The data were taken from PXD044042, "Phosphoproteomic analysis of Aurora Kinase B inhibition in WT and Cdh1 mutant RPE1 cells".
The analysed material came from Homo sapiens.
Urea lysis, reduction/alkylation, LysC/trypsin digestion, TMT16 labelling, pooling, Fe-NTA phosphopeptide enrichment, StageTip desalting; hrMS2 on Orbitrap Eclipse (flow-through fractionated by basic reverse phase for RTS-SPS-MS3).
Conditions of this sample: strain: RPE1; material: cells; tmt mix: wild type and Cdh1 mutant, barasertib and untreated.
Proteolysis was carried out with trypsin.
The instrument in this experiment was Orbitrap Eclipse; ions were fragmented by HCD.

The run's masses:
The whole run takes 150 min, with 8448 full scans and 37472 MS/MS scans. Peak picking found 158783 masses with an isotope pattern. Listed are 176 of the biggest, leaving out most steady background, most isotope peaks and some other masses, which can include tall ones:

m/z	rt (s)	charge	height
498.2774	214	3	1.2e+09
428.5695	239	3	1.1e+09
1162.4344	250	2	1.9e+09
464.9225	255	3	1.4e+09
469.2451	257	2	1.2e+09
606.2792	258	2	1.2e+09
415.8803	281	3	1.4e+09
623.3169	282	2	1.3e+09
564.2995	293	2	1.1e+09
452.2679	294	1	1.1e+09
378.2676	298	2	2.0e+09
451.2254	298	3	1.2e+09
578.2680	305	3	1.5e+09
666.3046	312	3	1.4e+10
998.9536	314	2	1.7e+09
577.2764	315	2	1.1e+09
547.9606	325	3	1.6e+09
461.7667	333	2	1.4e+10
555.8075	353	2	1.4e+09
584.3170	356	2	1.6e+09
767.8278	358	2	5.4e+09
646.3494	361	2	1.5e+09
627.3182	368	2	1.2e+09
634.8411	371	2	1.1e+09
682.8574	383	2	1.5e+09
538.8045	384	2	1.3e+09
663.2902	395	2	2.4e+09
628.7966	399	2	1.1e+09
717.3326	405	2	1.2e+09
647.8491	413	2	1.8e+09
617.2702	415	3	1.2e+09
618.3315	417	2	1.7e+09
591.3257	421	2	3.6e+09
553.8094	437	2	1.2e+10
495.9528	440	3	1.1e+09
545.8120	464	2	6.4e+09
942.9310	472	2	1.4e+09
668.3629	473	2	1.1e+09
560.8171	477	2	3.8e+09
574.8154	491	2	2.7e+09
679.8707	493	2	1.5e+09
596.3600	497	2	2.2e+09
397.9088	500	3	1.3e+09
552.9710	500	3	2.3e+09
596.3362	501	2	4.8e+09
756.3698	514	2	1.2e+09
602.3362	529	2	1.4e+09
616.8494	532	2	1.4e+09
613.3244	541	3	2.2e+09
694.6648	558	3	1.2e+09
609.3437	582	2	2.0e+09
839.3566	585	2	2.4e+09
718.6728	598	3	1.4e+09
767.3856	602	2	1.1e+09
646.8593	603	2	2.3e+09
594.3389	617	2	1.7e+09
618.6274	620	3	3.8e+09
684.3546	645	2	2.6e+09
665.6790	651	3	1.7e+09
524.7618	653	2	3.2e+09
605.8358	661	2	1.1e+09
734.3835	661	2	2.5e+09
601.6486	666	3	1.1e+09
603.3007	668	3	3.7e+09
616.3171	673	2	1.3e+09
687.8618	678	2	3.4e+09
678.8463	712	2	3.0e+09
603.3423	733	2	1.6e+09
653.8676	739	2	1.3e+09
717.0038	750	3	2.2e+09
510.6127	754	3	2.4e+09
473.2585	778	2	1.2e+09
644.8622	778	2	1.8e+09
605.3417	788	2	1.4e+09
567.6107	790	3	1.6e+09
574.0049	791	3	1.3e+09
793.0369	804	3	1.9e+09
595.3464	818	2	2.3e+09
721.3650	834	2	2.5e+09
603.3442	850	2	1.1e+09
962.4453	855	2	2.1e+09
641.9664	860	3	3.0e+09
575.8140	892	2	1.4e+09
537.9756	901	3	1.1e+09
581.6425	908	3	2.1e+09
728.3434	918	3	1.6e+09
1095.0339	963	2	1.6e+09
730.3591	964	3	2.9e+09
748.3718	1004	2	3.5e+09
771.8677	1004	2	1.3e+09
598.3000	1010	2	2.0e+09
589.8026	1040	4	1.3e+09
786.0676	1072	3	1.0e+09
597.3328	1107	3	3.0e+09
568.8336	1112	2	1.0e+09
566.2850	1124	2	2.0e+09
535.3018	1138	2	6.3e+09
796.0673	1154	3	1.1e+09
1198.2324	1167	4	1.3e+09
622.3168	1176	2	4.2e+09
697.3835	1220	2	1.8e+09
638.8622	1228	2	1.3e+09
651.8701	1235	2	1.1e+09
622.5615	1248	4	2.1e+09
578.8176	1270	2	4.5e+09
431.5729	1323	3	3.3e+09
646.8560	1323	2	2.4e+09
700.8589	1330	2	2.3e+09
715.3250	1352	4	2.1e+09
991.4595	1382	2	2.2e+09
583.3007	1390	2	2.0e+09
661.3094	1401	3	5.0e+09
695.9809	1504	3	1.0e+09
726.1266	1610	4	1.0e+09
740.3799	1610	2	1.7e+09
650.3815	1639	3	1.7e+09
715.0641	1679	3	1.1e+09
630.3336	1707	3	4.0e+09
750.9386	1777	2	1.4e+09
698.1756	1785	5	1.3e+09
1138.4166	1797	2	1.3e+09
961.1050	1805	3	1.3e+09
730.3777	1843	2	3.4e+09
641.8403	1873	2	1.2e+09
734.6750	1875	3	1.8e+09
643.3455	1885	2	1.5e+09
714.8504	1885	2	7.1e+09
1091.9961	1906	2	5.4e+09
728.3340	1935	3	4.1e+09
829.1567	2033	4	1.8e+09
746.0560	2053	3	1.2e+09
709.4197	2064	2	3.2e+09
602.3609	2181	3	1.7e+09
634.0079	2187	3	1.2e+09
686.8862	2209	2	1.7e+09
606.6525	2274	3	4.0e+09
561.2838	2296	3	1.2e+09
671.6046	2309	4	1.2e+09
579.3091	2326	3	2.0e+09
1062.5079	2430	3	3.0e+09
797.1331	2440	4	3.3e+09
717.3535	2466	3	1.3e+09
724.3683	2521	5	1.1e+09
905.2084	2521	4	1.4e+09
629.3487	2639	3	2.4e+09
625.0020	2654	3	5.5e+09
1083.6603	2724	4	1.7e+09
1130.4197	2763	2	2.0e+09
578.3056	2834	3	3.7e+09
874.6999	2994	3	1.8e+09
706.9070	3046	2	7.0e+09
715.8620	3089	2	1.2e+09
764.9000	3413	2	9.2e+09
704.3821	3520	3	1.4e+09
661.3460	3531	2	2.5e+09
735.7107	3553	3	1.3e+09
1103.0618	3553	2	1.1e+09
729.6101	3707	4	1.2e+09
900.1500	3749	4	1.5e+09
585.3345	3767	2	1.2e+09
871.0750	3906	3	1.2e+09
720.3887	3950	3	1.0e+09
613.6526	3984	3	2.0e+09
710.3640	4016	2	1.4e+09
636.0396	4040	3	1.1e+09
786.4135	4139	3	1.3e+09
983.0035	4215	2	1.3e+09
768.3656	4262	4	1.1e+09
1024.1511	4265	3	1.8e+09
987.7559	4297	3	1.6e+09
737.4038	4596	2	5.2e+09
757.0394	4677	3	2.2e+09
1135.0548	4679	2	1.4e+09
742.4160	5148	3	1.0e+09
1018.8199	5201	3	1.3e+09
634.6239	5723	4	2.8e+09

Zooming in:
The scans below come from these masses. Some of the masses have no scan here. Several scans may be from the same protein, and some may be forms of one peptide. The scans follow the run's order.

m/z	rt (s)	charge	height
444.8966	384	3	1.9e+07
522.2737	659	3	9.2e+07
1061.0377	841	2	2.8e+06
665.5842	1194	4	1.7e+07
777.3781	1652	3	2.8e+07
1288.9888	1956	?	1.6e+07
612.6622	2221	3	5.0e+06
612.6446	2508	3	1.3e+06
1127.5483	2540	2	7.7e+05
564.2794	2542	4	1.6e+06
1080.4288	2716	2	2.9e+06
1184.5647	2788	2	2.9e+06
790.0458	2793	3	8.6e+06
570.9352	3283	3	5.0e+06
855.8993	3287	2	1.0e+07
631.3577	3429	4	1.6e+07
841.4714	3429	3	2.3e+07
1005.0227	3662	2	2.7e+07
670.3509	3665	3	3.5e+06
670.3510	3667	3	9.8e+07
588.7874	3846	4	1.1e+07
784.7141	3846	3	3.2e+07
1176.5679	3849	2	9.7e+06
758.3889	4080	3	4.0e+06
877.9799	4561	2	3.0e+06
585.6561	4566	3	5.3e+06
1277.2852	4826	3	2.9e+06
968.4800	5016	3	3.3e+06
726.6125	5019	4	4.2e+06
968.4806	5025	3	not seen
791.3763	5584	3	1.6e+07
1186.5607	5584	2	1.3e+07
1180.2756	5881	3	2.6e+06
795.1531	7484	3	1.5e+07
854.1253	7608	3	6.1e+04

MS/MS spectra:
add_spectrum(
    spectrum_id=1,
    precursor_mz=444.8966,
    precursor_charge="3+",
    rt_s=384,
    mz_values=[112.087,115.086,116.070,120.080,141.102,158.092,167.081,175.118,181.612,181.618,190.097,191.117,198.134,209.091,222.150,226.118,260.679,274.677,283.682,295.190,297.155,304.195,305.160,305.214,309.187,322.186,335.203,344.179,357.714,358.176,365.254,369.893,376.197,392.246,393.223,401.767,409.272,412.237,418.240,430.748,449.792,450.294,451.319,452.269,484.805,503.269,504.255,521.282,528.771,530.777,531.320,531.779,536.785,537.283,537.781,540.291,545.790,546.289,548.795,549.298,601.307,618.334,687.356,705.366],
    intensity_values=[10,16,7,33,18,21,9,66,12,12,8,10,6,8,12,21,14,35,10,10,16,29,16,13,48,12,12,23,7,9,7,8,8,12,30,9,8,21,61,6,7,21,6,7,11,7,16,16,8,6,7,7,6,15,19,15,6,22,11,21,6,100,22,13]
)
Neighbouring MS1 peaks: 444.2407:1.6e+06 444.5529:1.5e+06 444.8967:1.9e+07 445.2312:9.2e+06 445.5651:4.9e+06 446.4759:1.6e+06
Best match: (tmtpro)-SRS(ph)PQAFR
Confidence in the match: secure, 99%
Close rivals: -
Fragment annotation: {"y1": 175.118, "y2": 322.186, "y3": 393.223, "y4": 521.282, "y5": 618.334, "b1": 392.246, "b2^2": 274.677, "b3^2": 358.176, "y1-NH3": 158.092, "y2-NH3": 305.160, "y3-NH3": 376.197, "y4-H2O": 503.269, "y4-NH3": 504.255, "y5-NH3": 601.307, "y6-H3PO4^2": 344.179, "b2-NH3": 531.320, "b3-H3PO4^2": 309.187, "b4-H3PO4^2": 357.714, "a3": 687.356, "prec-H3PO4^3": 412.237, "internal PQ": 226.118, "internal PQA": 297.155, "Imm-R-NH3": 112.087, "Imm-F": 120.080, "tag ion": 305.214}

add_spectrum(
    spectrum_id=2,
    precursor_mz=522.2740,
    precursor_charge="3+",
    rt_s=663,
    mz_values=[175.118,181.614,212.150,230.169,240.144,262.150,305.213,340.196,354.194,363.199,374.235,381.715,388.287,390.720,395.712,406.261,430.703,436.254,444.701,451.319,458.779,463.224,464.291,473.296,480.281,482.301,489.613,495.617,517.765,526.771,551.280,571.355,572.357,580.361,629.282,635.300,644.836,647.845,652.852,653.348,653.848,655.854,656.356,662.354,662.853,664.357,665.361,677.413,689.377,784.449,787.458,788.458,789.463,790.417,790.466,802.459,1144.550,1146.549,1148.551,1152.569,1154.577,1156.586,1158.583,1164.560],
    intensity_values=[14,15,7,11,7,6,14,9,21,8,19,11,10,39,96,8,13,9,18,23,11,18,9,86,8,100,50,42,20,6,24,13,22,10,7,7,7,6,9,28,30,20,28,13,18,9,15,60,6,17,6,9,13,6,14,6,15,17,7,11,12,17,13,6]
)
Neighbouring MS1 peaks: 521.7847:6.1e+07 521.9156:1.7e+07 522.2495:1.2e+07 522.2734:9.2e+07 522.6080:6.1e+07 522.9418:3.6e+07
Best match: (tmtpro)-MDRT(ph)PEK(tmtpro)
Confidence in the match: secure, 99%
Close rivals: -
Fragment annotation: {"y1": 451.319, "y2": 580.361, "y3": 677.413, "b1": 436.254, "b2": 551.280, "b3^2": 354.194, "b4^2": 444.701, "y5-H3PO4^2": 458.779, "b3-H2O": 689.377, "b4-H3PO4": 790.417, "b4-H3PO4^2": 395.712, "prec-H3PO4^3": 489.613, "tag ion": 305.213}

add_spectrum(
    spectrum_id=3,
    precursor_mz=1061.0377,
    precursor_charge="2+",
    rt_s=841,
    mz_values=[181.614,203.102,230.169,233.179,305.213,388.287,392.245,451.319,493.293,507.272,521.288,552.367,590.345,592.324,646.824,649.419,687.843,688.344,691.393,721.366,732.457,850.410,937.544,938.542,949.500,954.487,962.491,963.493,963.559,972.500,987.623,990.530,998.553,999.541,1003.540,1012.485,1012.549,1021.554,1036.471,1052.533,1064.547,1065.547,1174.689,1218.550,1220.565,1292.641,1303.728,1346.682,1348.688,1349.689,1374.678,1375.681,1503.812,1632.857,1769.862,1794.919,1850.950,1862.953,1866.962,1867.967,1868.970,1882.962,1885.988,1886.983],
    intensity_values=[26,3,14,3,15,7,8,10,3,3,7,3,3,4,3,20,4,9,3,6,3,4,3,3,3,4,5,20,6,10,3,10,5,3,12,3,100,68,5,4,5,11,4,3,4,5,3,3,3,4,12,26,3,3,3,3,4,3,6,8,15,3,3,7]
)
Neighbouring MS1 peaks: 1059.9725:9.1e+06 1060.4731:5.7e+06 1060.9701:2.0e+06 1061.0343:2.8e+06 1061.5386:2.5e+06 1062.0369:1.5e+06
Best match: (tmtpro)-SEAEEGEVRT(ph)PTK(tmtpro)
Confidence in the match: secure, 99%
Close rivals: -
Fragment annotation: {"y1": 451.319, "y2": 552.367, "y3": 649.419, "b1": 392.245, "b2": 521.288, "b3": 592.324, "b4": 721.366, "b5": 850.410, "b7": 1036.471, "y4-H3PO4": 732.457, "y6-H3PO4": 987.623, "b10-H3PO4": 1374.678, "b10-H3PO4^2": 687.843, "a2": 493.293, "prec-NH3^2": 1052.533, "tag ion": 305.213}

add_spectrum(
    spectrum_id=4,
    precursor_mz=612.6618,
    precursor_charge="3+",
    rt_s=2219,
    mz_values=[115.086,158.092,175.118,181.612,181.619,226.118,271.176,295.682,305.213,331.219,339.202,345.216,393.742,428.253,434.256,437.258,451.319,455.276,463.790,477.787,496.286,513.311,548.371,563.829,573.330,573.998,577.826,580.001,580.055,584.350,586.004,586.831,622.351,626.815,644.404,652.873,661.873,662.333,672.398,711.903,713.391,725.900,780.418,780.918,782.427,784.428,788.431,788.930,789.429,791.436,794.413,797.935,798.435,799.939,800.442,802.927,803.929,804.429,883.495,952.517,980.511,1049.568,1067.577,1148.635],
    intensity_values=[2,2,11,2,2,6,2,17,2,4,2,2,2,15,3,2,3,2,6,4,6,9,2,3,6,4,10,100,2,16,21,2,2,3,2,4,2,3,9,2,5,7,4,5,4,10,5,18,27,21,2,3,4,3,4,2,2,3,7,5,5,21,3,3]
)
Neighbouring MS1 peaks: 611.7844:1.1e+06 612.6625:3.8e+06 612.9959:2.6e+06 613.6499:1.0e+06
Best match: (tmtpro)-ERVPS(ph)VAEAPQLR
Confidence in the match: secure, 99%
Close rivals: -
Fragment annotation: {"y1": 175.118, "y4": 513.311, "y5": 584.350, "y6": 713.391, "y7": 784.428, "y8": 883.495, "b1": 434.256, "b2^2": 295.682, "b3^2": 345.216, "b4^2": 393.742, "b8^2": 626.815, "b9^2": 662.333, "y1-NH3": 158.092, "y2-NH3": 271.176, "y4-NH3": 496.286, "y9-H3PO4": 952.517, "y10-H3PO4": 1049.568, "y11-H3PO4": 1148.635, "y12-H3PO4^2": 652.873, "b2-NH3": 573.330, "b3-NH3": 672.398, "b5-H3PO4^2": 428.253, "b6-H3PO4^2": 477.787, "b8-H3PO4^2": 577.826, "b10-H3PO4^2": 661.873, "b11-H3PO4^2": 725.900, "prec-H3PO4^3": 580.001, "internal PQ": 226.118, "internal PQL": 339.202, "tag ion": 305.213}

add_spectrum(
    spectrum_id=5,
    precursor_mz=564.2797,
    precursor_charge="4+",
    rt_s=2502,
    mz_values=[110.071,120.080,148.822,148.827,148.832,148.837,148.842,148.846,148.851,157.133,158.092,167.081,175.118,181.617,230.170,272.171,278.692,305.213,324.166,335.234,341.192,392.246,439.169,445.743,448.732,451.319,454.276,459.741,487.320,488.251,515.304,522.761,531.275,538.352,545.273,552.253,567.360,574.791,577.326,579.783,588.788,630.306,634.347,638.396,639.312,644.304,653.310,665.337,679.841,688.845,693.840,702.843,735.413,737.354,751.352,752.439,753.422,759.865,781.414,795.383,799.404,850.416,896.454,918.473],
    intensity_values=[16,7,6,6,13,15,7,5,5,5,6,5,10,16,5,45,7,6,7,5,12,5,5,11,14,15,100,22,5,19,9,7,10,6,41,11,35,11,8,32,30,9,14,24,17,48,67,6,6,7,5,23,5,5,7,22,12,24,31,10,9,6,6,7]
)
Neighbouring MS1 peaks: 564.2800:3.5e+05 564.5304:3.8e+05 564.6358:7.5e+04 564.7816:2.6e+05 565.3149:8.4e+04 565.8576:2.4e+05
Best match: (tmtpro)-SGQGFHGNSEVNAILS(ph)PR
Confidence in the match: secure, 99%
Close rivals: -
Fragment annotation: {"y1": 175.118, "y2": 272.171, "y3": 439.169, "y4": 552.253, "y5": 665.337, "y7": 850.416, "b1": 392.246, "b3": 577.326, "b4": 634.347, "b5": 781.414, "b6": 918.473, "b6^2": 459.741, "b7^2": 488.251, "b8^2": 545.273, "b9^2": 588.788, "b10^2": 653.310, "b11^2": 702.843, "b12^2": 759.865, "b13^2": 795.383, "y1-NH3": 158.092, "y3-H3PO4": 341.192, "y4-H3PO4": 454.276, "y5-H3PO4": 567.360, "y5-H2O^2": 324.166, "y6-H3PO4": 638.396, "y7-H3PO4": 752.439, "b9-H2O^2": 579.783, "b10-H2O^2": 644.304, "b11-H2O^2": 693.840, "b12-NH3^2": 751.352, "a5": 753.422, "Imm-H": 110.071, "Imm-F": 120.080, "tag ion": 305.213}

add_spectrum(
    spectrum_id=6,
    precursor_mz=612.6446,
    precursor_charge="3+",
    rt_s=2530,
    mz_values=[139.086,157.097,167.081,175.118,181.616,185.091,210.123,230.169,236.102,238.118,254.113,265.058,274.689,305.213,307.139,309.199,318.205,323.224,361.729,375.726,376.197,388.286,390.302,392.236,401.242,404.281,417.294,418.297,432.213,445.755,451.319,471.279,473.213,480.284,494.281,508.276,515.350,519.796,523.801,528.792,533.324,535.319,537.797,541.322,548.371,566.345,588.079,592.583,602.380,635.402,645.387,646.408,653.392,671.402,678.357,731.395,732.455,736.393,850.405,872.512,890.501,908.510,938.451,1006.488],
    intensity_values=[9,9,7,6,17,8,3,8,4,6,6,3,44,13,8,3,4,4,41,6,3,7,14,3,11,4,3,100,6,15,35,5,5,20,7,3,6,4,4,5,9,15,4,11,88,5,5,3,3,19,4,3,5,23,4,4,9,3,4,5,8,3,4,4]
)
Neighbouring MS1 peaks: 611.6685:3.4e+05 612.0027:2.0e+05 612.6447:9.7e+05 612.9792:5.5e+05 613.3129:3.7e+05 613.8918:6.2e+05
Best match: (tmtpro)-LPSS(ph)PAS(ph)PSPK(tmtpro)
Confidence in the match: secure, 98%
Close rivals: -
Fragment annotation: {"y1": 451.319, "y2": 548.371, "y2^2": 274.689, "y3": 635.402, "y3^2": 318.205, "y4": 732.455, "b1": 418.297, "b2": 515.350, "b3": 602.380, "y3-H2O^2": 309.199, "y5-H3PO4^2": 401.242, "y6-H3PO4": 872.512, "b4-H3PO4": 671.402, "b7-H3PO4": 1006.488, "a1": 390.302, "internal PS-CO": 157.097, "internal PS-H2O": 167.081, "internal PS": 185.091, "internal S(ph)P": 265.058, "tag ion": 305.213}

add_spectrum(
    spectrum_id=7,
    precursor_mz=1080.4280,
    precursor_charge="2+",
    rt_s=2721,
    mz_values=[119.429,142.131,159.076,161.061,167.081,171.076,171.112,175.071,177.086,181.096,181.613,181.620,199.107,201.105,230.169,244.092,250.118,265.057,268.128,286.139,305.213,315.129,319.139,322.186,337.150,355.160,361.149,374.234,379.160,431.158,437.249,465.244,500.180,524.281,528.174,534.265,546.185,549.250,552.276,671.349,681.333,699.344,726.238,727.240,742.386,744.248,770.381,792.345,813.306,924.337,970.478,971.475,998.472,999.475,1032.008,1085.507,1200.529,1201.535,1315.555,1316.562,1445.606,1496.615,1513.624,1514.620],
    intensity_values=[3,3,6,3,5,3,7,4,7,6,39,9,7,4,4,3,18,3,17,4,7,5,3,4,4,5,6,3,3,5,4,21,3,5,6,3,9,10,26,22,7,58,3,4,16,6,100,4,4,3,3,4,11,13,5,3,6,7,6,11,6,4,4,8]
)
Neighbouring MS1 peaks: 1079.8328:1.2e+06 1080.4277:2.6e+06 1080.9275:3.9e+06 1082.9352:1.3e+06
Best match: (tmtpro)-C(cam)SFAPMSDDES(ph)PTSSSA
Confidence in the match: probable, 95%
Close rivals: -
Fragment annotation: {"y2": 177.086, "y6": 549.250, "b1": 465.244, "b2": 552.276, "b3": 699.344, "b4": 770.381, "b6": 998.472, "b7": 1085.507, "b8": 1200.529, "b9": 1315.555, "y2-H2O": 159.076, "b2-H2O": 534.265, "b3-H2O": 681.333, "b11-H3PO4": 1513.624, "a1": 437.249, "a2": 524.281, "a3": 671.349, "a4": 742.386, "a6": 970.478, "internal PT-CO": 171.112, "internal SS": 175.071, "internal PT-H2O": 181.096, "internal PT": 199.107, "internal S(ph)P": 265.057, "internal PTS-H2O": 268.128, "internal PTS": 286.139, "internal PMSD": 431.158, "internal PMSDD": 546.185, "tag ion": 305.213, "b6 M+1": 999.475, "b8 M+1": 1201.535}

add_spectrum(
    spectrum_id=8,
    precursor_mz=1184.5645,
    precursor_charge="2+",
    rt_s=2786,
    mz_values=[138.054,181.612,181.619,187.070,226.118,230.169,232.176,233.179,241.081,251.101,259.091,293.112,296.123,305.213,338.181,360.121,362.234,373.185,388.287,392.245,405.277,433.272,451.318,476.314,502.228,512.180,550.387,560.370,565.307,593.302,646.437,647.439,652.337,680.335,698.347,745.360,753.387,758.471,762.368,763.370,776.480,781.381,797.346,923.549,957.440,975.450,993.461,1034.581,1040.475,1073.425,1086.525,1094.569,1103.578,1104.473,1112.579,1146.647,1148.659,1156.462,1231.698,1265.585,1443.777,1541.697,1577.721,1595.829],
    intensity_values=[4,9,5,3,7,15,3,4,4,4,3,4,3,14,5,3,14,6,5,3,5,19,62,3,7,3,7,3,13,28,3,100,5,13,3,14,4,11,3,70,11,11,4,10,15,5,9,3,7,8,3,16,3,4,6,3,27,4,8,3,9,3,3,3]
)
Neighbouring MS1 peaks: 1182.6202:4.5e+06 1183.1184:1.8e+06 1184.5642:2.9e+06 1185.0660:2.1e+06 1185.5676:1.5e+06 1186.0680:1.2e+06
Best match: (tmtpro)-GAC(cam)ST(ph)PDM(ox)PQFEPVK(tmtpro)
Confidence in the match: secure, 98%
Close rivals: -
Fragment annotation: {"y1": 451.318, "y2": 550.387, "y3": 647.439, "y4": 776.480, "y5": 923.549, "y7": 1148.659, "b1": 362.234, "b2": 433.272, "b3": 593.302, "b4": 680.335, "b7": 1073.425, "y4-H2O": 758.471, "y6-NH3": 1034.581, "y8-CH4SO": 1231.698, "y10-CH4SO": 1443.777, "b5-H3PO4": 763.370, "b7-H3PO4": 975.450, "b8-CH4SO": 1156.462, "a2": 405.277, "a3": 565.307, "a4": 652.337, "internal PQ": 226.118, "internal PDM(ox)": 360.121, "internal PQF": 373.185, "internal PQFE": 502.228, "internal PQFEPV": 698.347, "tag ion": 305.213}

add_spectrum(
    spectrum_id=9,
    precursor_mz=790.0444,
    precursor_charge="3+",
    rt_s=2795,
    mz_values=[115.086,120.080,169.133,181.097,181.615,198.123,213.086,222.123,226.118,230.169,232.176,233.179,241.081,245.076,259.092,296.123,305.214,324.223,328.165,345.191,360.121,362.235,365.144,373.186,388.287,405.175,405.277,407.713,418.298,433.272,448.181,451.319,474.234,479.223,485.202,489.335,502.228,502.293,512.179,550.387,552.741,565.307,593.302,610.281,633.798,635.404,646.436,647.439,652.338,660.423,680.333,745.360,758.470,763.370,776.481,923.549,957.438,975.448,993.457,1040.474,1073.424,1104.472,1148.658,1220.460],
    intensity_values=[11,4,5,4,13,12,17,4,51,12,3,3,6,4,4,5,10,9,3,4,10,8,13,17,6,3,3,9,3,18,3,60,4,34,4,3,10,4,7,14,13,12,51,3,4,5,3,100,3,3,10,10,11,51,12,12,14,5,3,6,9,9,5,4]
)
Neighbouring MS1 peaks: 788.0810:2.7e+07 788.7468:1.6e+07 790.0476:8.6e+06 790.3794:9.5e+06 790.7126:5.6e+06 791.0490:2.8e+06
The same neutral mass as scan 8, in a different charge state and at about the same time. The peaks in common include scan 8's b4, b7, y1, y2, y3, y4, y5 and y7.
Best match: (tmtpro)-GAC(cam)ST(ph)PDM(ox)PQFEPVK(tmtpro)
Confidence in the match: secure, 98%
Close rivals: -
Fragment annotation: {"y1": 451.319, "y2": 550.387, "y3": 647.439, "y3^2": 324.223, "y4": 776.481, "y5": 923.549, "y7": 1148.658, "b1": 362.235, "b2": 433.272, "b3": 593.302, "b4": 680.333, "b7": 1073.424, "b8": 1220.460, "y4-H2O": 758.470, "b5-H3PO4": 763.370, "b7-H3PO4": 975.448, "a2": 405.277, "a3": 565.307, "a4": 652.338, "internal PQ-CO": 198.123, "internal PD": 213.086, "internal PQ": 226.118, "internal PDM(ox)": 360.121, "internal PQF": 373.186, "internal QFE": 405.175, "internal PQFE": 502.228, "Imm-F": 120.080, "tag ion": 305.214}

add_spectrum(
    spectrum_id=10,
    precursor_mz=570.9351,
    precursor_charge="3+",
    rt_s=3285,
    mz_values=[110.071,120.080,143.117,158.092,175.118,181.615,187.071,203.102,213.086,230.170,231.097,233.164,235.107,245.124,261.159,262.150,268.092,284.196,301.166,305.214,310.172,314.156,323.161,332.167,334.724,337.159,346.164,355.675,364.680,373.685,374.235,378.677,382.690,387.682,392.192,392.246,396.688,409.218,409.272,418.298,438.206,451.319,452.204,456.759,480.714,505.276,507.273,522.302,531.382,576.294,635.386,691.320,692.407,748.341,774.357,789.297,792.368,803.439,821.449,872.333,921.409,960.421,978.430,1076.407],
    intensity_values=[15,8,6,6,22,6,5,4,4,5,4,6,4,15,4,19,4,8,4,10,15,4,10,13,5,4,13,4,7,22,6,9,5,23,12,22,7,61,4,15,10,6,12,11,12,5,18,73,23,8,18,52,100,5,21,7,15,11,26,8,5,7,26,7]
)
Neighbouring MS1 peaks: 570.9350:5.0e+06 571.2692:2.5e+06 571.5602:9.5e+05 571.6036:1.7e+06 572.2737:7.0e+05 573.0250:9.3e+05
Best match: (tmtpro)-SDS(ph)DTEGLLFSR
Confidence in the match: secure, 99%
Close rivals: -
Fragment annotation: {"y1": 175.118, "y2": 262.150, "y3": 409.218, "y4": 522.302, "y5": 635.386, "y6": 692.407, "y7": 821.449, "b1": 392.246, "b2": 507.273, "b4": 789.297, "b7": 1076.407, "y1-NH3": 158.092, "y2-NH3": 245.124, "y3-NH3": 392.192, "y4-NH3": 505.276, "y7-H2O": 803.439, "b3-H3PO4": 576.294, "b4-H3PO4": 691.320, "b5-H3PO4": 792.368, "b5-H2O": 872.333, "b6-H3PO4": 921.409, "b7-H3PO4": 978.430, "internal EG": 187.071, "internal TE-CO": 203.102, "internal TE-H2O": 213.086, "internal TE": 231.097, "internal LF-CO": 233.164, "internal FS": 235.107, "internal LF": 261.159, "internal GLL": 284.196, "Imm-F": 120.080, "tag ion": 305.214}

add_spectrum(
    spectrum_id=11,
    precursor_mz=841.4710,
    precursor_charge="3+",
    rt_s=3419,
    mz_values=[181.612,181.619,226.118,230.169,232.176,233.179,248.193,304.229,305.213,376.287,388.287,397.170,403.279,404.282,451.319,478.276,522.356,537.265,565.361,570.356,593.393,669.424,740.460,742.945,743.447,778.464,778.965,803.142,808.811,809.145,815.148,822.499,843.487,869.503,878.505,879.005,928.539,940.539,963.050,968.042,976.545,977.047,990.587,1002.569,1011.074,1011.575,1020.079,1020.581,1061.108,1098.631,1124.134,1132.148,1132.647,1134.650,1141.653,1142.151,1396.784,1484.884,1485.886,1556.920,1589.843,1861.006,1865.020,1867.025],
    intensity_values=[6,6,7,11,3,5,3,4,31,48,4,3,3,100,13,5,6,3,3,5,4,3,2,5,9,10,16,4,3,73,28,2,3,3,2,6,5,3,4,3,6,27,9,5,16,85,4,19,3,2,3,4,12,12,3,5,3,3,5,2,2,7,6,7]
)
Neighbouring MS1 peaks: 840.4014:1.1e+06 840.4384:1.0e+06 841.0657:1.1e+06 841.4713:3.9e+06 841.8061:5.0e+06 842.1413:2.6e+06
Best match: (tmtpro)-VPS(ph)VAEAPQLRPAGTAAAK(tmtpro)
Confidence in the match: secure, 99%
Close rivals: -
Fragment annotation: {"y1": 451.319, "y2": 522.356, "y3": 593.393, "y6": 822.499, "y8": 990.587, "y12": 1484.884, "y12^2": 742.945, "y13^2": 778.464, "y15^2": 878.505, "b1": 404.282, "y18-H3PO4^2": 1011.074, "b3-H3PO4": 570.356, "b4-H3PO4": 669.424, "b5-H3PO4": 740.460, "b6-H3PO4": 869.503, "b7-H3PO4": 940.539, "a1": 376.287, "prec-H3PO4^3": 808.811, "internal PAG": 226.118, "tag ion": 305.213, "y12^2 M+1": 743.447, "y13^2 M+1": 778.965, "y12 M+1": 1485.886}

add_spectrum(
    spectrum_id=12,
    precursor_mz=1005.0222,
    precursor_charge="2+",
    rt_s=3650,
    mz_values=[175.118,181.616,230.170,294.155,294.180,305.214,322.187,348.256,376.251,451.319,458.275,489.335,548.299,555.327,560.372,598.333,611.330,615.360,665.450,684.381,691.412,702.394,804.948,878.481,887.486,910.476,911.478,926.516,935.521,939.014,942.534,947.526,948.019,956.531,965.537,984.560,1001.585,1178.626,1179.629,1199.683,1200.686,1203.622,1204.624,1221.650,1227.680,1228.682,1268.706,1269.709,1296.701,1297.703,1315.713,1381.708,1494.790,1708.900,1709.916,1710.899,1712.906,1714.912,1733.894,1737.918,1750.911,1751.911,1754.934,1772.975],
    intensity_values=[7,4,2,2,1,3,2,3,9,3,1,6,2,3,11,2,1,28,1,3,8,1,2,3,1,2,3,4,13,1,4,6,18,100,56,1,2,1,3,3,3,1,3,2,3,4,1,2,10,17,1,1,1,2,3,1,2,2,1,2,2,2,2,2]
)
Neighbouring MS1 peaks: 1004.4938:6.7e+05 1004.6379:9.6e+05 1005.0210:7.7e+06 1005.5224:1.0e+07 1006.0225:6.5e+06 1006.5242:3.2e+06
Best match: (tmtpro)-ALAMPGRPES(ph)PPVFR
Confidence in the match: secure, 99%
Close rivals: -
Fragment annotation: {"y1": 175.118, "y2": 322.187, "y5": 615.360, "b1": 376.251, "b2": 489.335, "b3": 560.372, "b4": 691.412, "b7": 1001.585, "b9": 1227.680, "y5-NH3": 598.333, "y6-H3PO4": 684.381, "y8-H3PO4": 910.476, "b7-NH3": 984.560, "b10-H3PO4": 1296.701, "a1": 348.256, "a9": 1199.683, "internal PPV": 294.180, "tag ion": 305.214, "a9 M+1": 1200.686, "b9 M+1": 1228.682}

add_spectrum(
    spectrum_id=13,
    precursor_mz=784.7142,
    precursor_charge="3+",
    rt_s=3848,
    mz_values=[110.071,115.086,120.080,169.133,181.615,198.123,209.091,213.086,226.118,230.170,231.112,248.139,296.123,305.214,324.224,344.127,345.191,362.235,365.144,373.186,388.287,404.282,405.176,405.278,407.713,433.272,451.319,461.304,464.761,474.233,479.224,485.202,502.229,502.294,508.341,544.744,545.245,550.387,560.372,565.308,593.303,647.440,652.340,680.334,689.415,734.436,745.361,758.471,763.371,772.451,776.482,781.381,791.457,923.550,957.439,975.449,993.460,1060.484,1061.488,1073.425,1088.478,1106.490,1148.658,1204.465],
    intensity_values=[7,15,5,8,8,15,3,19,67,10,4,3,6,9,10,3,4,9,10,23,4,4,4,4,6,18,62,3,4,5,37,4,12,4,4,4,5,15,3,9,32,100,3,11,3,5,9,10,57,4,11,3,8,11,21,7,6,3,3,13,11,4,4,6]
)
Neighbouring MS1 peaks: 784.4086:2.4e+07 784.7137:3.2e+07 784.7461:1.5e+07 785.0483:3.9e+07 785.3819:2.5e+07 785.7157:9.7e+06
Against scan 9, the neutral mass is about 15.99 Da lighter. Shared peaks include scan 9's b7, y1, y2, y3, y3^2, y4, y5 and y7. Moved by the same mass: that scan's b8 to 1204.465.
Best match: (tmtpro)-GAC(cam)ST(ph)PDMPQFEPVK(tmtpro)
Confidence in the match: secure, 98%
Close rivals: -
Fragment annotation: {"y1": 451.319, "y2": 550.387, "y3": 647.440, "y3^2": 324.224, "y4": 776.482, "y5": 923.550, "y7": 1148.658, "b1": 362.235, "b2": 433.272, "b3": 593.303, "b4": 680.334, "b7": 1073.425, "b8": 1204.465, "y4-H2O": 758.471, "b5-H3PO4": 763.371, "b7-H3PO4": 975.449, "b8-H3PO4": 1106.490, "a2": 405.278, "a3": 565.308, "a4": 652.340, "internal PQ-CO": 198.123, "internal PD": 213.086, "internal PQ": 226.118, "internal PDM": 344.127, "internal PQF": 373.186, "internal QFE": 405.176, "internal PQFE": 502.229, "Imm-F": 120.080, "tag ion": 305.214}

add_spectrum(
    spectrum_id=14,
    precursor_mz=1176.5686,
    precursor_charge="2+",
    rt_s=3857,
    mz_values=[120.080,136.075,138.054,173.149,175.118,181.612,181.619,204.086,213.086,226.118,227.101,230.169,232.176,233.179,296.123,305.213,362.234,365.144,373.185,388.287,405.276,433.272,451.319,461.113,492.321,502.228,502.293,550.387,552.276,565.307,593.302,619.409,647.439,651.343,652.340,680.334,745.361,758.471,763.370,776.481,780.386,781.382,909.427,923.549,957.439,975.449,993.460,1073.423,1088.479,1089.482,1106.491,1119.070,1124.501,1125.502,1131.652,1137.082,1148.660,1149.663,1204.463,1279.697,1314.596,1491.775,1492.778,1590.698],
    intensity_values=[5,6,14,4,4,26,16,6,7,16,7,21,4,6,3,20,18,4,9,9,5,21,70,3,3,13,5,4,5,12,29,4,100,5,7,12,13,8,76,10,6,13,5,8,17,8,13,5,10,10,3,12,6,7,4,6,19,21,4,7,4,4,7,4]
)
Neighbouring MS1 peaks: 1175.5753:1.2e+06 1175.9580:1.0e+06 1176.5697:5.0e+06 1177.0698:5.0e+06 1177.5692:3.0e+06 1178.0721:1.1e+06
Same neutral mass as scan 13, in a different charge state and at about the same time. Shared peaks include that scan's b7, b8, y1, y2, y3, y4, y5 and y7.
Best match: (tmtpro)-GAC(cam)ST(ph)PDMPQFEPVK(tmtpro)
Confidence in the match: secure, 98%
Close rivals: -
Fragment annotation: {"y1": 451.319, "y2": 550.387, "y3": 647.439, "y4": 776.481, "y5": 923.549, "y7": 1148.660, "y8": 1279.697, "y10": 1491.775, "b1": 362.234, "b2": 433.272, "b3": 593.302, "b4": 680.334, "b7": 1073.423, "b8": 1204.463, "y4-H2O": 758.471, "b5-H3PO4": 763.370, "b7-H3PO4": 975.449, "b8-H3PO4": 1106.491, "a2": 405.276, "a3": 565.307, "a4": 652.340, "internal PD": 213.086, "internal PQ": 226.118, "internal EP": 227.101, "internal PQF": 373.185, "internal PQFE": 502.228, "Imm-F": 120.080, "tag ion": 305.213, "y7 M+1": 1149.663, "y10 M+1": 1492.778}

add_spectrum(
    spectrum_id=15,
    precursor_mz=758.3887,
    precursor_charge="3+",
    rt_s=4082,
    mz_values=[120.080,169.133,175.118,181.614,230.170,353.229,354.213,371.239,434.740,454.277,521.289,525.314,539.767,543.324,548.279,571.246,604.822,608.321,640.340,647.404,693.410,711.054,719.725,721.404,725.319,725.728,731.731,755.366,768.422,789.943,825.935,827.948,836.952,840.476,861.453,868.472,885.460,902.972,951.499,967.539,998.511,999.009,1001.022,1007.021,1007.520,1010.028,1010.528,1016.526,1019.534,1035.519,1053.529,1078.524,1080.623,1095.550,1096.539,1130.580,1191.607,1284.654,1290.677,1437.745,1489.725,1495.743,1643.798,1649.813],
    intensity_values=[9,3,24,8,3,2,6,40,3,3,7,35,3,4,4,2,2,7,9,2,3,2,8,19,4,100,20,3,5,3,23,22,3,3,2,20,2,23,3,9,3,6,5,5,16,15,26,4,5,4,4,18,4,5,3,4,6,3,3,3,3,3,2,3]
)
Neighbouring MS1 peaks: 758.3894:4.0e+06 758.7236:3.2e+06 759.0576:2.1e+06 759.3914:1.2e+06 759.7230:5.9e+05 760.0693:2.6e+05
Best match: (tmtpro)-TDSLFVLPSRDDAT(ph)PVR
Confidence in the match: secure, 99%
Close rivals: -
Fragment annotation: {"y1": 175.118, "y3": 371.239, "b2": 521.289, "b3": 608.321, "b4": 721.404, "b5": 868.472, "b6": 967.539, "b7": 1080.623, "b11^2": 768.422, "b12^2": 825.935, "b13^2": 861.453, "y3-H2O": 353.229, "y3-NH3": 354.213, "y4-H3PO4": 454.277, "y5-H3PO4": 525.314, "y6-H3PO4": 640.340, "y7-H3PO4": 755.366, "y10-H3PO4": 1095.550, "y10-H3PO4^2": 548.279, "y11-H3PO4^2": 604.822, "y15-H3PO4^2": 827.948, "y16-H3PO4^2": 885.460, "b14-H3PO4^2": 902.972, "b15-H3PO4^2": 951.499, "a4": 693.410, "a5": 840.476, "prec-H3PO4^3": 725.728, "internal PSRDD": 571.246, "Imm-F": 120.080}

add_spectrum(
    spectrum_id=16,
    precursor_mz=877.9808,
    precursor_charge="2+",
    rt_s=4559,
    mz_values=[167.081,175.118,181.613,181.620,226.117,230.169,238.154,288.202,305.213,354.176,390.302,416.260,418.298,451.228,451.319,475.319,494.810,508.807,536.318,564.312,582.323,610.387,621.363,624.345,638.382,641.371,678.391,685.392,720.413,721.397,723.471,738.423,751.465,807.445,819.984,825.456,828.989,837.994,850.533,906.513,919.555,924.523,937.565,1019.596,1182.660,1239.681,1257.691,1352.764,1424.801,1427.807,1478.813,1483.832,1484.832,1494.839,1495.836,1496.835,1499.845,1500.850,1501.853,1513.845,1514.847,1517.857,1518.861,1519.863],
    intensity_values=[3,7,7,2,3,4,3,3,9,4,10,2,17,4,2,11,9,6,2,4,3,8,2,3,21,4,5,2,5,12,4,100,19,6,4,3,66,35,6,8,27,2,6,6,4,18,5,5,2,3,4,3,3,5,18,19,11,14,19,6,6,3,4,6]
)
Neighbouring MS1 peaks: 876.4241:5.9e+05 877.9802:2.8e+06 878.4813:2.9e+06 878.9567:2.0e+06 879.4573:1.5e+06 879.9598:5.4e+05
Best match: (tmtpro)-LGYLVS(ph)PPQQIR
Confidence in the match: secure, 99%
Close rivals: -
Fragment annotation: {"y1": 175.118, "y2": 288.202, "y3": 416.260, "y5": 641.371, "y6": 738.423, "b1": 418.298, "b2": 475.319, "b3": 638.382, "b4": 751.465, "b5": 850.533, "y5-NH3": 624.345, "y6-NH3": 721.397, "y7-H3PO4": 807.445, "y8-H3PO4": 906.513, "y9-H3PO4": 1019.596, "y10-H3PO4": 1182.660, "y11-H3PO4": 1239.681, "b6-H3PO4": 919.555, "a1": 390.302, "a3": 610.387, "a4": 723.471, "prec-H3PO4^2": 828.989, "internal PQ": 226.117, "internal PQQ": 354.176, "internal PPQQ": 451.228, "internal PPQQI": 564.312, "tag ion": 305.213}

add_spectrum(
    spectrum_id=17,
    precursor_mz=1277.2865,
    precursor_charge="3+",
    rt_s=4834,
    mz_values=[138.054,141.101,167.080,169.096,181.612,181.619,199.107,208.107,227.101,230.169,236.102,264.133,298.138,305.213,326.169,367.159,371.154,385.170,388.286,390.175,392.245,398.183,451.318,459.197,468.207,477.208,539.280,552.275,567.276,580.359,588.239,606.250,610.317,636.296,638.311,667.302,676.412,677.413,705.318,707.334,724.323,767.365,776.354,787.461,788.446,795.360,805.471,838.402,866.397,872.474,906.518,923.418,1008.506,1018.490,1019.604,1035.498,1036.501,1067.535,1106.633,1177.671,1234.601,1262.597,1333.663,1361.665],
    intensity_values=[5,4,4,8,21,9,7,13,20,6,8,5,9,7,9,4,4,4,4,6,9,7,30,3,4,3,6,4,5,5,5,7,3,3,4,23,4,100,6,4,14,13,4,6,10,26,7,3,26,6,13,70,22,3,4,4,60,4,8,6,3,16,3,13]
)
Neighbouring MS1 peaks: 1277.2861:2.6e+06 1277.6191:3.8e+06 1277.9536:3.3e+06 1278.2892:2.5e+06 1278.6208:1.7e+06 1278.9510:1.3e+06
Best match: (tmtpro)-SC(cam)DGAAGLPEVPAESSSS(ph)PPGSEVASLTQPEK(tmtpro)
Confidence in the match: uncertain, 60%
Close rivals: (tmtpro)-SC(cam)DGAAGLPEVPAES(ph)SSSPPGSEVASLTQPEK(tmtpro) [outside chance, 10%]; (tmtpro)-SC(cam)DGAAGLPEVPAESS(ph)SSPPGSEVASLTQPEK(tmtpro) [outside chance, 10%]; (tmtpro)-SC(cam)DGAAGLPEVPAESSS(ph)SPPGSEVASLTQPEK(tmtpro) [outside chance, 10%]
These differ only in where the modification sits.
Fragment annotation (first sequence): {"y1": 451.318, "y2": 580.359, "y3": 677.413, "y4": 805.471, "y5": 906.518, "y6": 1019.604, "y7": 1106.633, "y8": 1177.671, "y14^2": 872.474, "b1": 392.245, "b2": 552.275, "b3": 667.302, "b4": 724.323, "b5": 795.360, "b6": 866.397, "b7": 923.418, "b8": 1036.501, "b10": 1262.597, "b11": 1361.665, "y4-H2O": 787.461, "y4-NH3": 788.446, "b8-H2O": 1018.490, "a5": 767.365, "a6": 838.402, "a8": 1008.506, "a10": 1234.601, "a11": 1333.663, "internal PA-CO": 141.101, "internal PA": 169.096, "internal PE-CO": 199.107, "internal PE": 227.101, "internal PAE": 298.138, "internal PEV": 326.169, "internal PGSE": 371.154, "internal PAES": 385.170, "internal PPGSE": 468.207, "internal PPGSEV": 567.276, "tag ion": 305.213}

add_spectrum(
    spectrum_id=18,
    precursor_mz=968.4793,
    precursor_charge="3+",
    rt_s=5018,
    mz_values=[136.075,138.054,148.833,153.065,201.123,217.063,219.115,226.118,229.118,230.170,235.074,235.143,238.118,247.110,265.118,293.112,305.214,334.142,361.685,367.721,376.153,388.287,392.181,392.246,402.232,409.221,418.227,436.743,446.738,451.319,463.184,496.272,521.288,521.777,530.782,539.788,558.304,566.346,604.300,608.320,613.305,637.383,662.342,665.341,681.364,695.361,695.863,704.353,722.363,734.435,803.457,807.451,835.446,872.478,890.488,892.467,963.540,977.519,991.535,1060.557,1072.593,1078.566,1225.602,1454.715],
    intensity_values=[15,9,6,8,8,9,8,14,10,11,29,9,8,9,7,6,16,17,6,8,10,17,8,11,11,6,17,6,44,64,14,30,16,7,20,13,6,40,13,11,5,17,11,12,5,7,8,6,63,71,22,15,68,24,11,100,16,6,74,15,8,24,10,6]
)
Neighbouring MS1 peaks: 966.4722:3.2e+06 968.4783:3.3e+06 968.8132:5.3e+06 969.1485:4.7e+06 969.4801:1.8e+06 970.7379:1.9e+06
Best match: (tmtpro)-SESGGLGVSM(ox)VEYVLSSS(ph)PADK(tmtpro)
Confidence in the match: secure, 98%
Close rivals: -
Fragment annotation: {"y1": 451.319, "y2": 566.346, "y3": 637.383, "y4": 734.435, "y4^2": 367.721, "b1": 392.246, "b2": 521.288, "b3": 608.320, "b4": 665.341, "b5": 722.363, "b6": 835.446, "b7": 892.467, "b8": 991.535, "b9": 1078.566, "b10": 1225.602, "y5-H3PO4": 803.457, "y5-H3PO4^2": 402.232, "y6-H3PO4": 890.488, "y7-H3PO4": 977.519, "b5-H2O": 704.353, "b9-H2O": 1060.557, "a6": 807.451, "a8": 963.540, "internal LS": 201.123, "internal SM(ox)-H2O": 217.063, "internal M(ox)V-CO": 219.115, "internal VE": 229.118, "internal SM(ox)": 235.074, "internal M(ox)V": 247.110, "internal EY-CO": 265.118, "internal EY": 293.112, "internal VSM(ox)": 334.142, "internal M(ox)VE": 376.153, "internal VEY": 392.181, "internal SM(ox)VE": 463.184, "Imm-Y": 136.075, "tag ion": 305.214}

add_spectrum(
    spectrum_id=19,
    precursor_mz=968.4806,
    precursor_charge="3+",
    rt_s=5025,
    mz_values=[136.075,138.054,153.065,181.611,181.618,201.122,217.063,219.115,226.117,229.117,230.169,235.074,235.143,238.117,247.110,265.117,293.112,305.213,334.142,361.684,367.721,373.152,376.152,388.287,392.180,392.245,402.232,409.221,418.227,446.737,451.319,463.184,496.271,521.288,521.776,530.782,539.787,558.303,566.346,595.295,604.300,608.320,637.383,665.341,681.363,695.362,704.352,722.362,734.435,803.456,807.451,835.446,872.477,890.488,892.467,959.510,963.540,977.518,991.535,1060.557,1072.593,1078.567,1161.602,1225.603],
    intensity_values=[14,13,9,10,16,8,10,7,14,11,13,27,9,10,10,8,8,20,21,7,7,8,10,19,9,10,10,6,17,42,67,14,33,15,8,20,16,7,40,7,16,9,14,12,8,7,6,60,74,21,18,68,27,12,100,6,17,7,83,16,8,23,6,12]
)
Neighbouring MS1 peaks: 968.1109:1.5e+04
Same precursor as scan 18 and at about the same time. Recurring here: scan 18's b8, b9, b10, y1, y2, y3, y4 and y4^2.
Best match: (tmtpro)-SESGGLGVSM(ox)VEYVLSSS(ph)PADK(tmtpro)
Confidence in the match: secure, 98%
Close rivals: -
Fragment annotation: {"y1": 451.319, "y2": 566.346, "y3": 637.383, "y4": 734.435, "y4^2": 367.721, "b1": 392.245, "b2": 521.288, "b3": 608.320, "b4": 665.341, "b5": 722.362, "b6": 835.446, "b7": 892.467, "b8": 991.535, "b9": 1078.567, "b10": 1225.603, "y5-H3PO4": 803.456, "y5-H3PO4^2": 402.232, "y6-H3PO4": 890.488, "y7-H3PO4": 977.518, "b5-H2O": 704.352, "b9-H2O": 1060.557, "b10-CH4SO": 1161.602, "a6": 807.451, "a8": 963.540, "internal LS": 201.122, "internal SM(ox)-H2O": 217.063, "internal M(ox)V-CO": 219.115, "internal VE": 229.117, "internal SM(ox)": 235.074, "internal M(ox)V": 247.110, "internal EY-CO": 265.117, "internal EY": 293.112, "internal VSM(ox)": 334.142, "internal M(ox)VE": 376.152, "internal VEY": 392.180, "internal SM(ox)VE": 463.184, "Imm-Y": 136.075, "tag ion": 305.213}

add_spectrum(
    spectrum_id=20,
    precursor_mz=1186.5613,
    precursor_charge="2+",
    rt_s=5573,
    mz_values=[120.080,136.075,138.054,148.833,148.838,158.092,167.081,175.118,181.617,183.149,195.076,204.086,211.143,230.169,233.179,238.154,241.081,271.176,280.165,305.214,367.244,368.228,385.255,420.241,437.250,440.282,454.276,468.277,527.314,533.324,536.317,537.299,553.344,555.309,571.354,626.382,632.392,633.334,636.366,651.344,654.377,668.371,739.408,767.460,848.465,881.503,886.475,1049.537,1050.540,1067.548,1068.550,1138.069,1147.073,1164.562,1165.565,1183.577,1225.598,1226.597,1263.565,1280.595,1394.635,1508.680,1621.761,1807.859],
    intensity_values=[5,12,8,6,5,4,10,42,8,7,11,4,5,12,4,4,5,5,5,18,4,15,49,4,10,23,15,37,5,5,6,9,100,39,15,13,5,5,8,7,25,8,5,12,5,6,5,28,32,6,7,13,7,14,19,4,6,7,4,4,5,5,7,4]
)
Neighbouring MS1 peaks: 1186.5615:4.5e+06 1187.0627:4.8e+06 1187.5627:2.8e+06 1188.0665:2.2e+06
Best match: (tmtpro)-YSVLNNDDYFADVS(ph)PLR
Confidence in the match: secure, 99%
Close rivals: -
Fragment annotation: {"y1": 175.118, "y3": 385.255, "b1": 468.277, "b2": 555.309, "b3": 654.377, "b4": 767.460, "b5": 881.503, "b8": 1225.598, "y1-NH3": 158.092, "y2-NH3": 271.176, "y3-H2O": 367.244, "y3-NH3": 368.228, "y4-H3PO4": 454.276, "y5-H3PO4": 553.344, "y6-H3PO4": 668.371, "y7-H3PO4": 739.408, "y8-H3PO4": 886.475, "y9-H3PO4": 1049.537, "y10-H3PO4": 1164.562, "b2-H2O": 537.299, "b3-H2O": 636.366, "a1": 440.282, "a2": 527.314, "a3": 626.382, "internal PL-CO": 183.149, "internal PL": 211.143, "Imm-F": 120.080, "Imm-Y": 136.075, "tag ion": 305.214, "y9-H3PO4 M+1": 1050.540, "y10-H3PO4 M+1": 1165.565, "b8 M+1": 1226.597}

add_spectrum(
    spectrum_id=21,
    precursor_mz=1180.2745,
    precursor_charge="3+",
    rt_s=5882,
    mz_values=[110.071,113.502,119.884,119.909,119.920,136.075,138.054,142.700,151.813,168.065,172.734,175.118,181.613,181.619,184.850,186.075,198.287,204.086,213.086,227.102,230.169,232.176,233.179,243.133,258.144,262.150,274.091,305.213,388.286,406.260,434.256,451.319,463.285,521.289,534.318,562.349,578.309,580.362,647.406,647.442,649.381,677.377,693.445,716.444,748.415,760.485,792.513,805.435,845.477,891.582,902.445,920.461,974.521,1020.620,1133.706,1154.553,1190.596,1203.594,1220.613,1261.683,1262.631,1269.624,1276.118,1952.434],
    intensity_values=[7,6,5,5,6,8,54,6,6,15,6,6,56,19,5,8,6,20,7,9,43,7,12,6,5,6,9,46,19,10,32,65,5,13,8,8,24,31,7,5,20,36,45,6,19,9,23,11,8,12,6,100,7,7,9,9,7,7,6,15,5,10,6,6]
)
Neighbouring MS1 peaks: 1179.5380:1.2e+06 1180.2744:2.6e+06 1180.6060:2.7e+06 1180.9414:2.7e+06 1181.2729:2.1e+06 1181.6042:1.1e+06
Best match: (tmtpro)-ESGVAGDPWK(tmtpro)EET(ph)DTDLEVVLEK(tmtpro)
Confidence in the match: uncertain, 50%
Close rivals: (tmtpro)-ESGVAGDPWK(tmtpro)EETDT(ph)DLEVVLEK(tmtpro) [uncertain, 45%]
These differ only in where the modification sits.
Fragment annotation (first sequence): {"y1": 451.319, "y2": 580.362, "y3": 693.445, "y4": 792.513, "y5": 891.582, "y6": 1020.620, "y7": 1133.706, "b1": 434.256, "b2": 521.289, "b3": 578.309, "b4": 677.377, "b5": 748.415, "b6": 805.435, "b7": 920.461, "b9": 1203.594, "y2-H2O": 562.349, "b7-H2O": 902.445, "b16-H3PO4^2": 1154.553, "a1": 406.260, "a4": 649.381, "internal DP": 213.086, "internal LE": 243.133, "internal PWK(tmtpro)": 716.444, "internal PWK(tmtpro)E": 845.477, "internal PWK(tmtpro)EE": 974.521, "tag ion": 305.213}

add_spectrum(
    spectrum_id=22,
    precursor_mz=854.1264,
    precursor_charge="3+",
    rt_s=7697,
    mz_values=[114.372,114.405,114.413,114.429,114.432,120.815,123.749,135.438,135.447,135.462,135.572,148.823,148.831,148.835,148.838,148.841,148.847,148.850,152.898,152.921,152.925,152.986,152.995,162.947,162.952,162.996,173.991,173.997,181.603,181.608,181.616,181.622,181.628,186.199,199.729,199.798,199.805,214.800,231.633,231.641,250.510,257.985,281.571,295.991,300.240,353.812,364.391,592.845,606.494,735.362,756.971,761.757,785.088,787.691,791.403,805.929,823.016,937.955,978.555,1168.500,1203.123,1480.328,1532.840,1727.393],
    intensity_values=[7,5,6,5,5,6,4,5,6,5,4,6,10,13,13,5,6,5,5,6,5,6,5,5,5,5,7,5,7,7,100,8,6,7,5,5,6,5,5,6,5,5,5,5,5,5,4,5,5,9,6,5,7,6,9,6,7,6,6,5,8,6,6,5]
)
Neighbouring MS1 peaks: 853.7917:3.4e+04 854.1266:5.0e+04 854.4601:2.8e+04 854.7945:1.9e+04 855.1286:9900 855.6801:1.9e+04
Best match: no reliable match

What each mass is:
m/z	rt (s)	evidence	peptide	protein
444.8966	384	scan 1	(tmtpro)-SRS(ph)PQAFR	RBBP6
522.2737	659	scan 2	(tmtpro)-MDRT(ph)PEK(tmtpro)	RBBP6 (or a close relative)
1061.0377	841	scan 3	(tmtpro)-SEAEEGEVRT(ph)PTK(tmtpro)	EPB41L1
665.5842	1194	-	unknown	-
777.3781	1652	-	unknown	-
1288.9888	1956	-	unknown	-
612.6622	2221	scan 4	(tmtpro)-ERVPS(ph)VAEAPQLR	KANK2
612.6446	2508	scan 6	(tmtpro)-LPSS(ph)PAS(ph)PSPK(tmtpro)	EPB41L1
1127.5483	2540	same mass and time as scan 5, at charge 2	(tmtpro)-SGQGFHGNSEVNAILS(ph)PR	PUM2
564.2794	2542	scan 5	(tmtpro)-SGQGFHGNSEVNAILS(ph)PR	PUM2
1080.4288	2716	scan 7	(tmtpro)-C(cam)SFAPMSDDES(ph)PTSSSA	KANK2
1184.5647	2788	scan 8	(tmtpro)-GAC(cam)ST(ph)PDM(ox)PQFEPVK(tmtpro)	EPB41L1
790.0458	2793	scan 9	(tmtpro)-GAC(cam)ST(ph)PDM(ox)PQFEPVK(tmtpro)	EPB41L1
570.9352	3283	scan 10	(tmtpro)-SDS(ph)DTEGLLFSR	EPB41L1
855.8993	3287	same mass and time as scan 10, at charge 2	(tmtpro)-SDS(ph)DTEGLLFSR	EPB41L1
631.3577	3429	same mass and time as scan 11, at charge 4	(tmtpro)-VPS(ph)VAEAPQLRPAGTAAAK(tmtpro)	KANK2
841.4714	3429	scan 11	(tmtpro)-VPS(ph)VAEAPQLRPAGTAAAK(tmtpro)	KANK2
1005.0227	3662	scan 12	(tmtpro)-ALAMPGRPES(ph)PPVFR	KANK2
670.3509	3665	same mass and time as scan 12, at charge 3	(tmtpro)-ALAMPGRPES(ph)PPVFR	KANK2
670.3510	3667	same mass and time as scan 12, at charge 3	(tmtpro)-ALAMPGRPES(ph)PPVFR	KANK2
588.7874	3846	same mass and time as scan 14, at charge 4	(tmtpro)-GAC(cam)ST(ph)PDMPQFEPVK(tmtpro)	EPB41L1
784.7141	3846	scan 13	(tmtpro)-GAC(cam)ST(ph)PDMPQFEPVK(tmtpro)	EPB41L1
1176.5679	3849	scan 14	(tmtpro)-GAC(cam)ST(ph)PDMPQFEPVK(tmtpro)	EPB41L1
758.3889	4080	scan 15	(tmtpro)-TDSLFVLPSRDDAT(ph)PVR	RBBP6
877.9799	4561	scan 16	(tmtpro)-LGYLVS(ph)PPQQIR	RBBP6
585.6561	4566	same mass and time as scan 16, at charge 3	(tmtpro)-LGYLVS(ph)PPQQIR	RBBP6
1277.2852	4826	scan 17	(tmtpro)-SC(cam)DGAAGLPEVPAESSSS(ph)PPGSEVASLTQPEK(tmtpro) (site uncertain)	KANK2
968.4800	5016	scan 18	(tmtpro)-SESGGLGVSM(ox)VEYVLSSS(ph)PADK(tmtpro)	PUM2
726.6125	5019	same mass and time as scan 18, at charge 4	(tmtpro)-SESGGLGVSM(ox)VEYVLSSS(ph)PADK(tmtpro)	PUM2
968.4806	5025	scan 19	(tmtpro)-SESGGLGVSM(ox)VEYVLSSS(ph)PADK(tmtpro)	PUM2
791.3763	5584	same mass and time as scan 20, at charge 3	(tmtpro)-YSVLNNDDYFADVS(ph)PLR	KNOP1
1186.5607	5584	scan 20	(tmtpro)-YSVLNNDDYFADVS(ph)PLR	KNOP1
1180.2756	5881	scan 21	(tmtpro)-ESGVAGDPWK(tmtpro)EET(ph)DTDLEVVLEK(tmtpro) (site uncertain)	KNOP1
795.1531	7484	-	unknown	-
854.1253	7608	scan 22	unknown	-

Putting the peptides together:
- Scans 1, 2, 15 and 16: 4 peptides of E3 ubiquitin-protein ligase RBBP6 (RBBP6, Q7Z6E9). These scans cover residues 511-522, 770-777, 971-987 and 1191-1197 of its 1792 residues. 1 of the peptides could also come from a close relative.
- Scans 3, 6, 8, 9, 10, 13 and 14: 4 peptides of Band 4.1-like protein 1 (EPB41L1, Q9H4G0). These scans cover residues 466-478, 538-548, 648-659 and 682-696 of its 881 residues.
- Scans 4, 7, 11, 12 and 17: 5 peptides of KN motif and ankyrin repeat domain-containing protein 2 (KANK2, Q63ZY3). These scans cover residues 366-380, 411-442, 536-556 and 833-849 of its 851 residues.
- Scans 5, 18 and 19: 2 peptides of Pumilio homolog 2 (PUM2, Q8TB72). These scans cover residues 67-106 of its 1066 residues.
- Scans 20 and 21: 2 peptides of Lysine-rich nucleolar protein 1 (KNOP1, Q1ED39). These scans cover residues 29-45 and 296-318 of its 458 residues.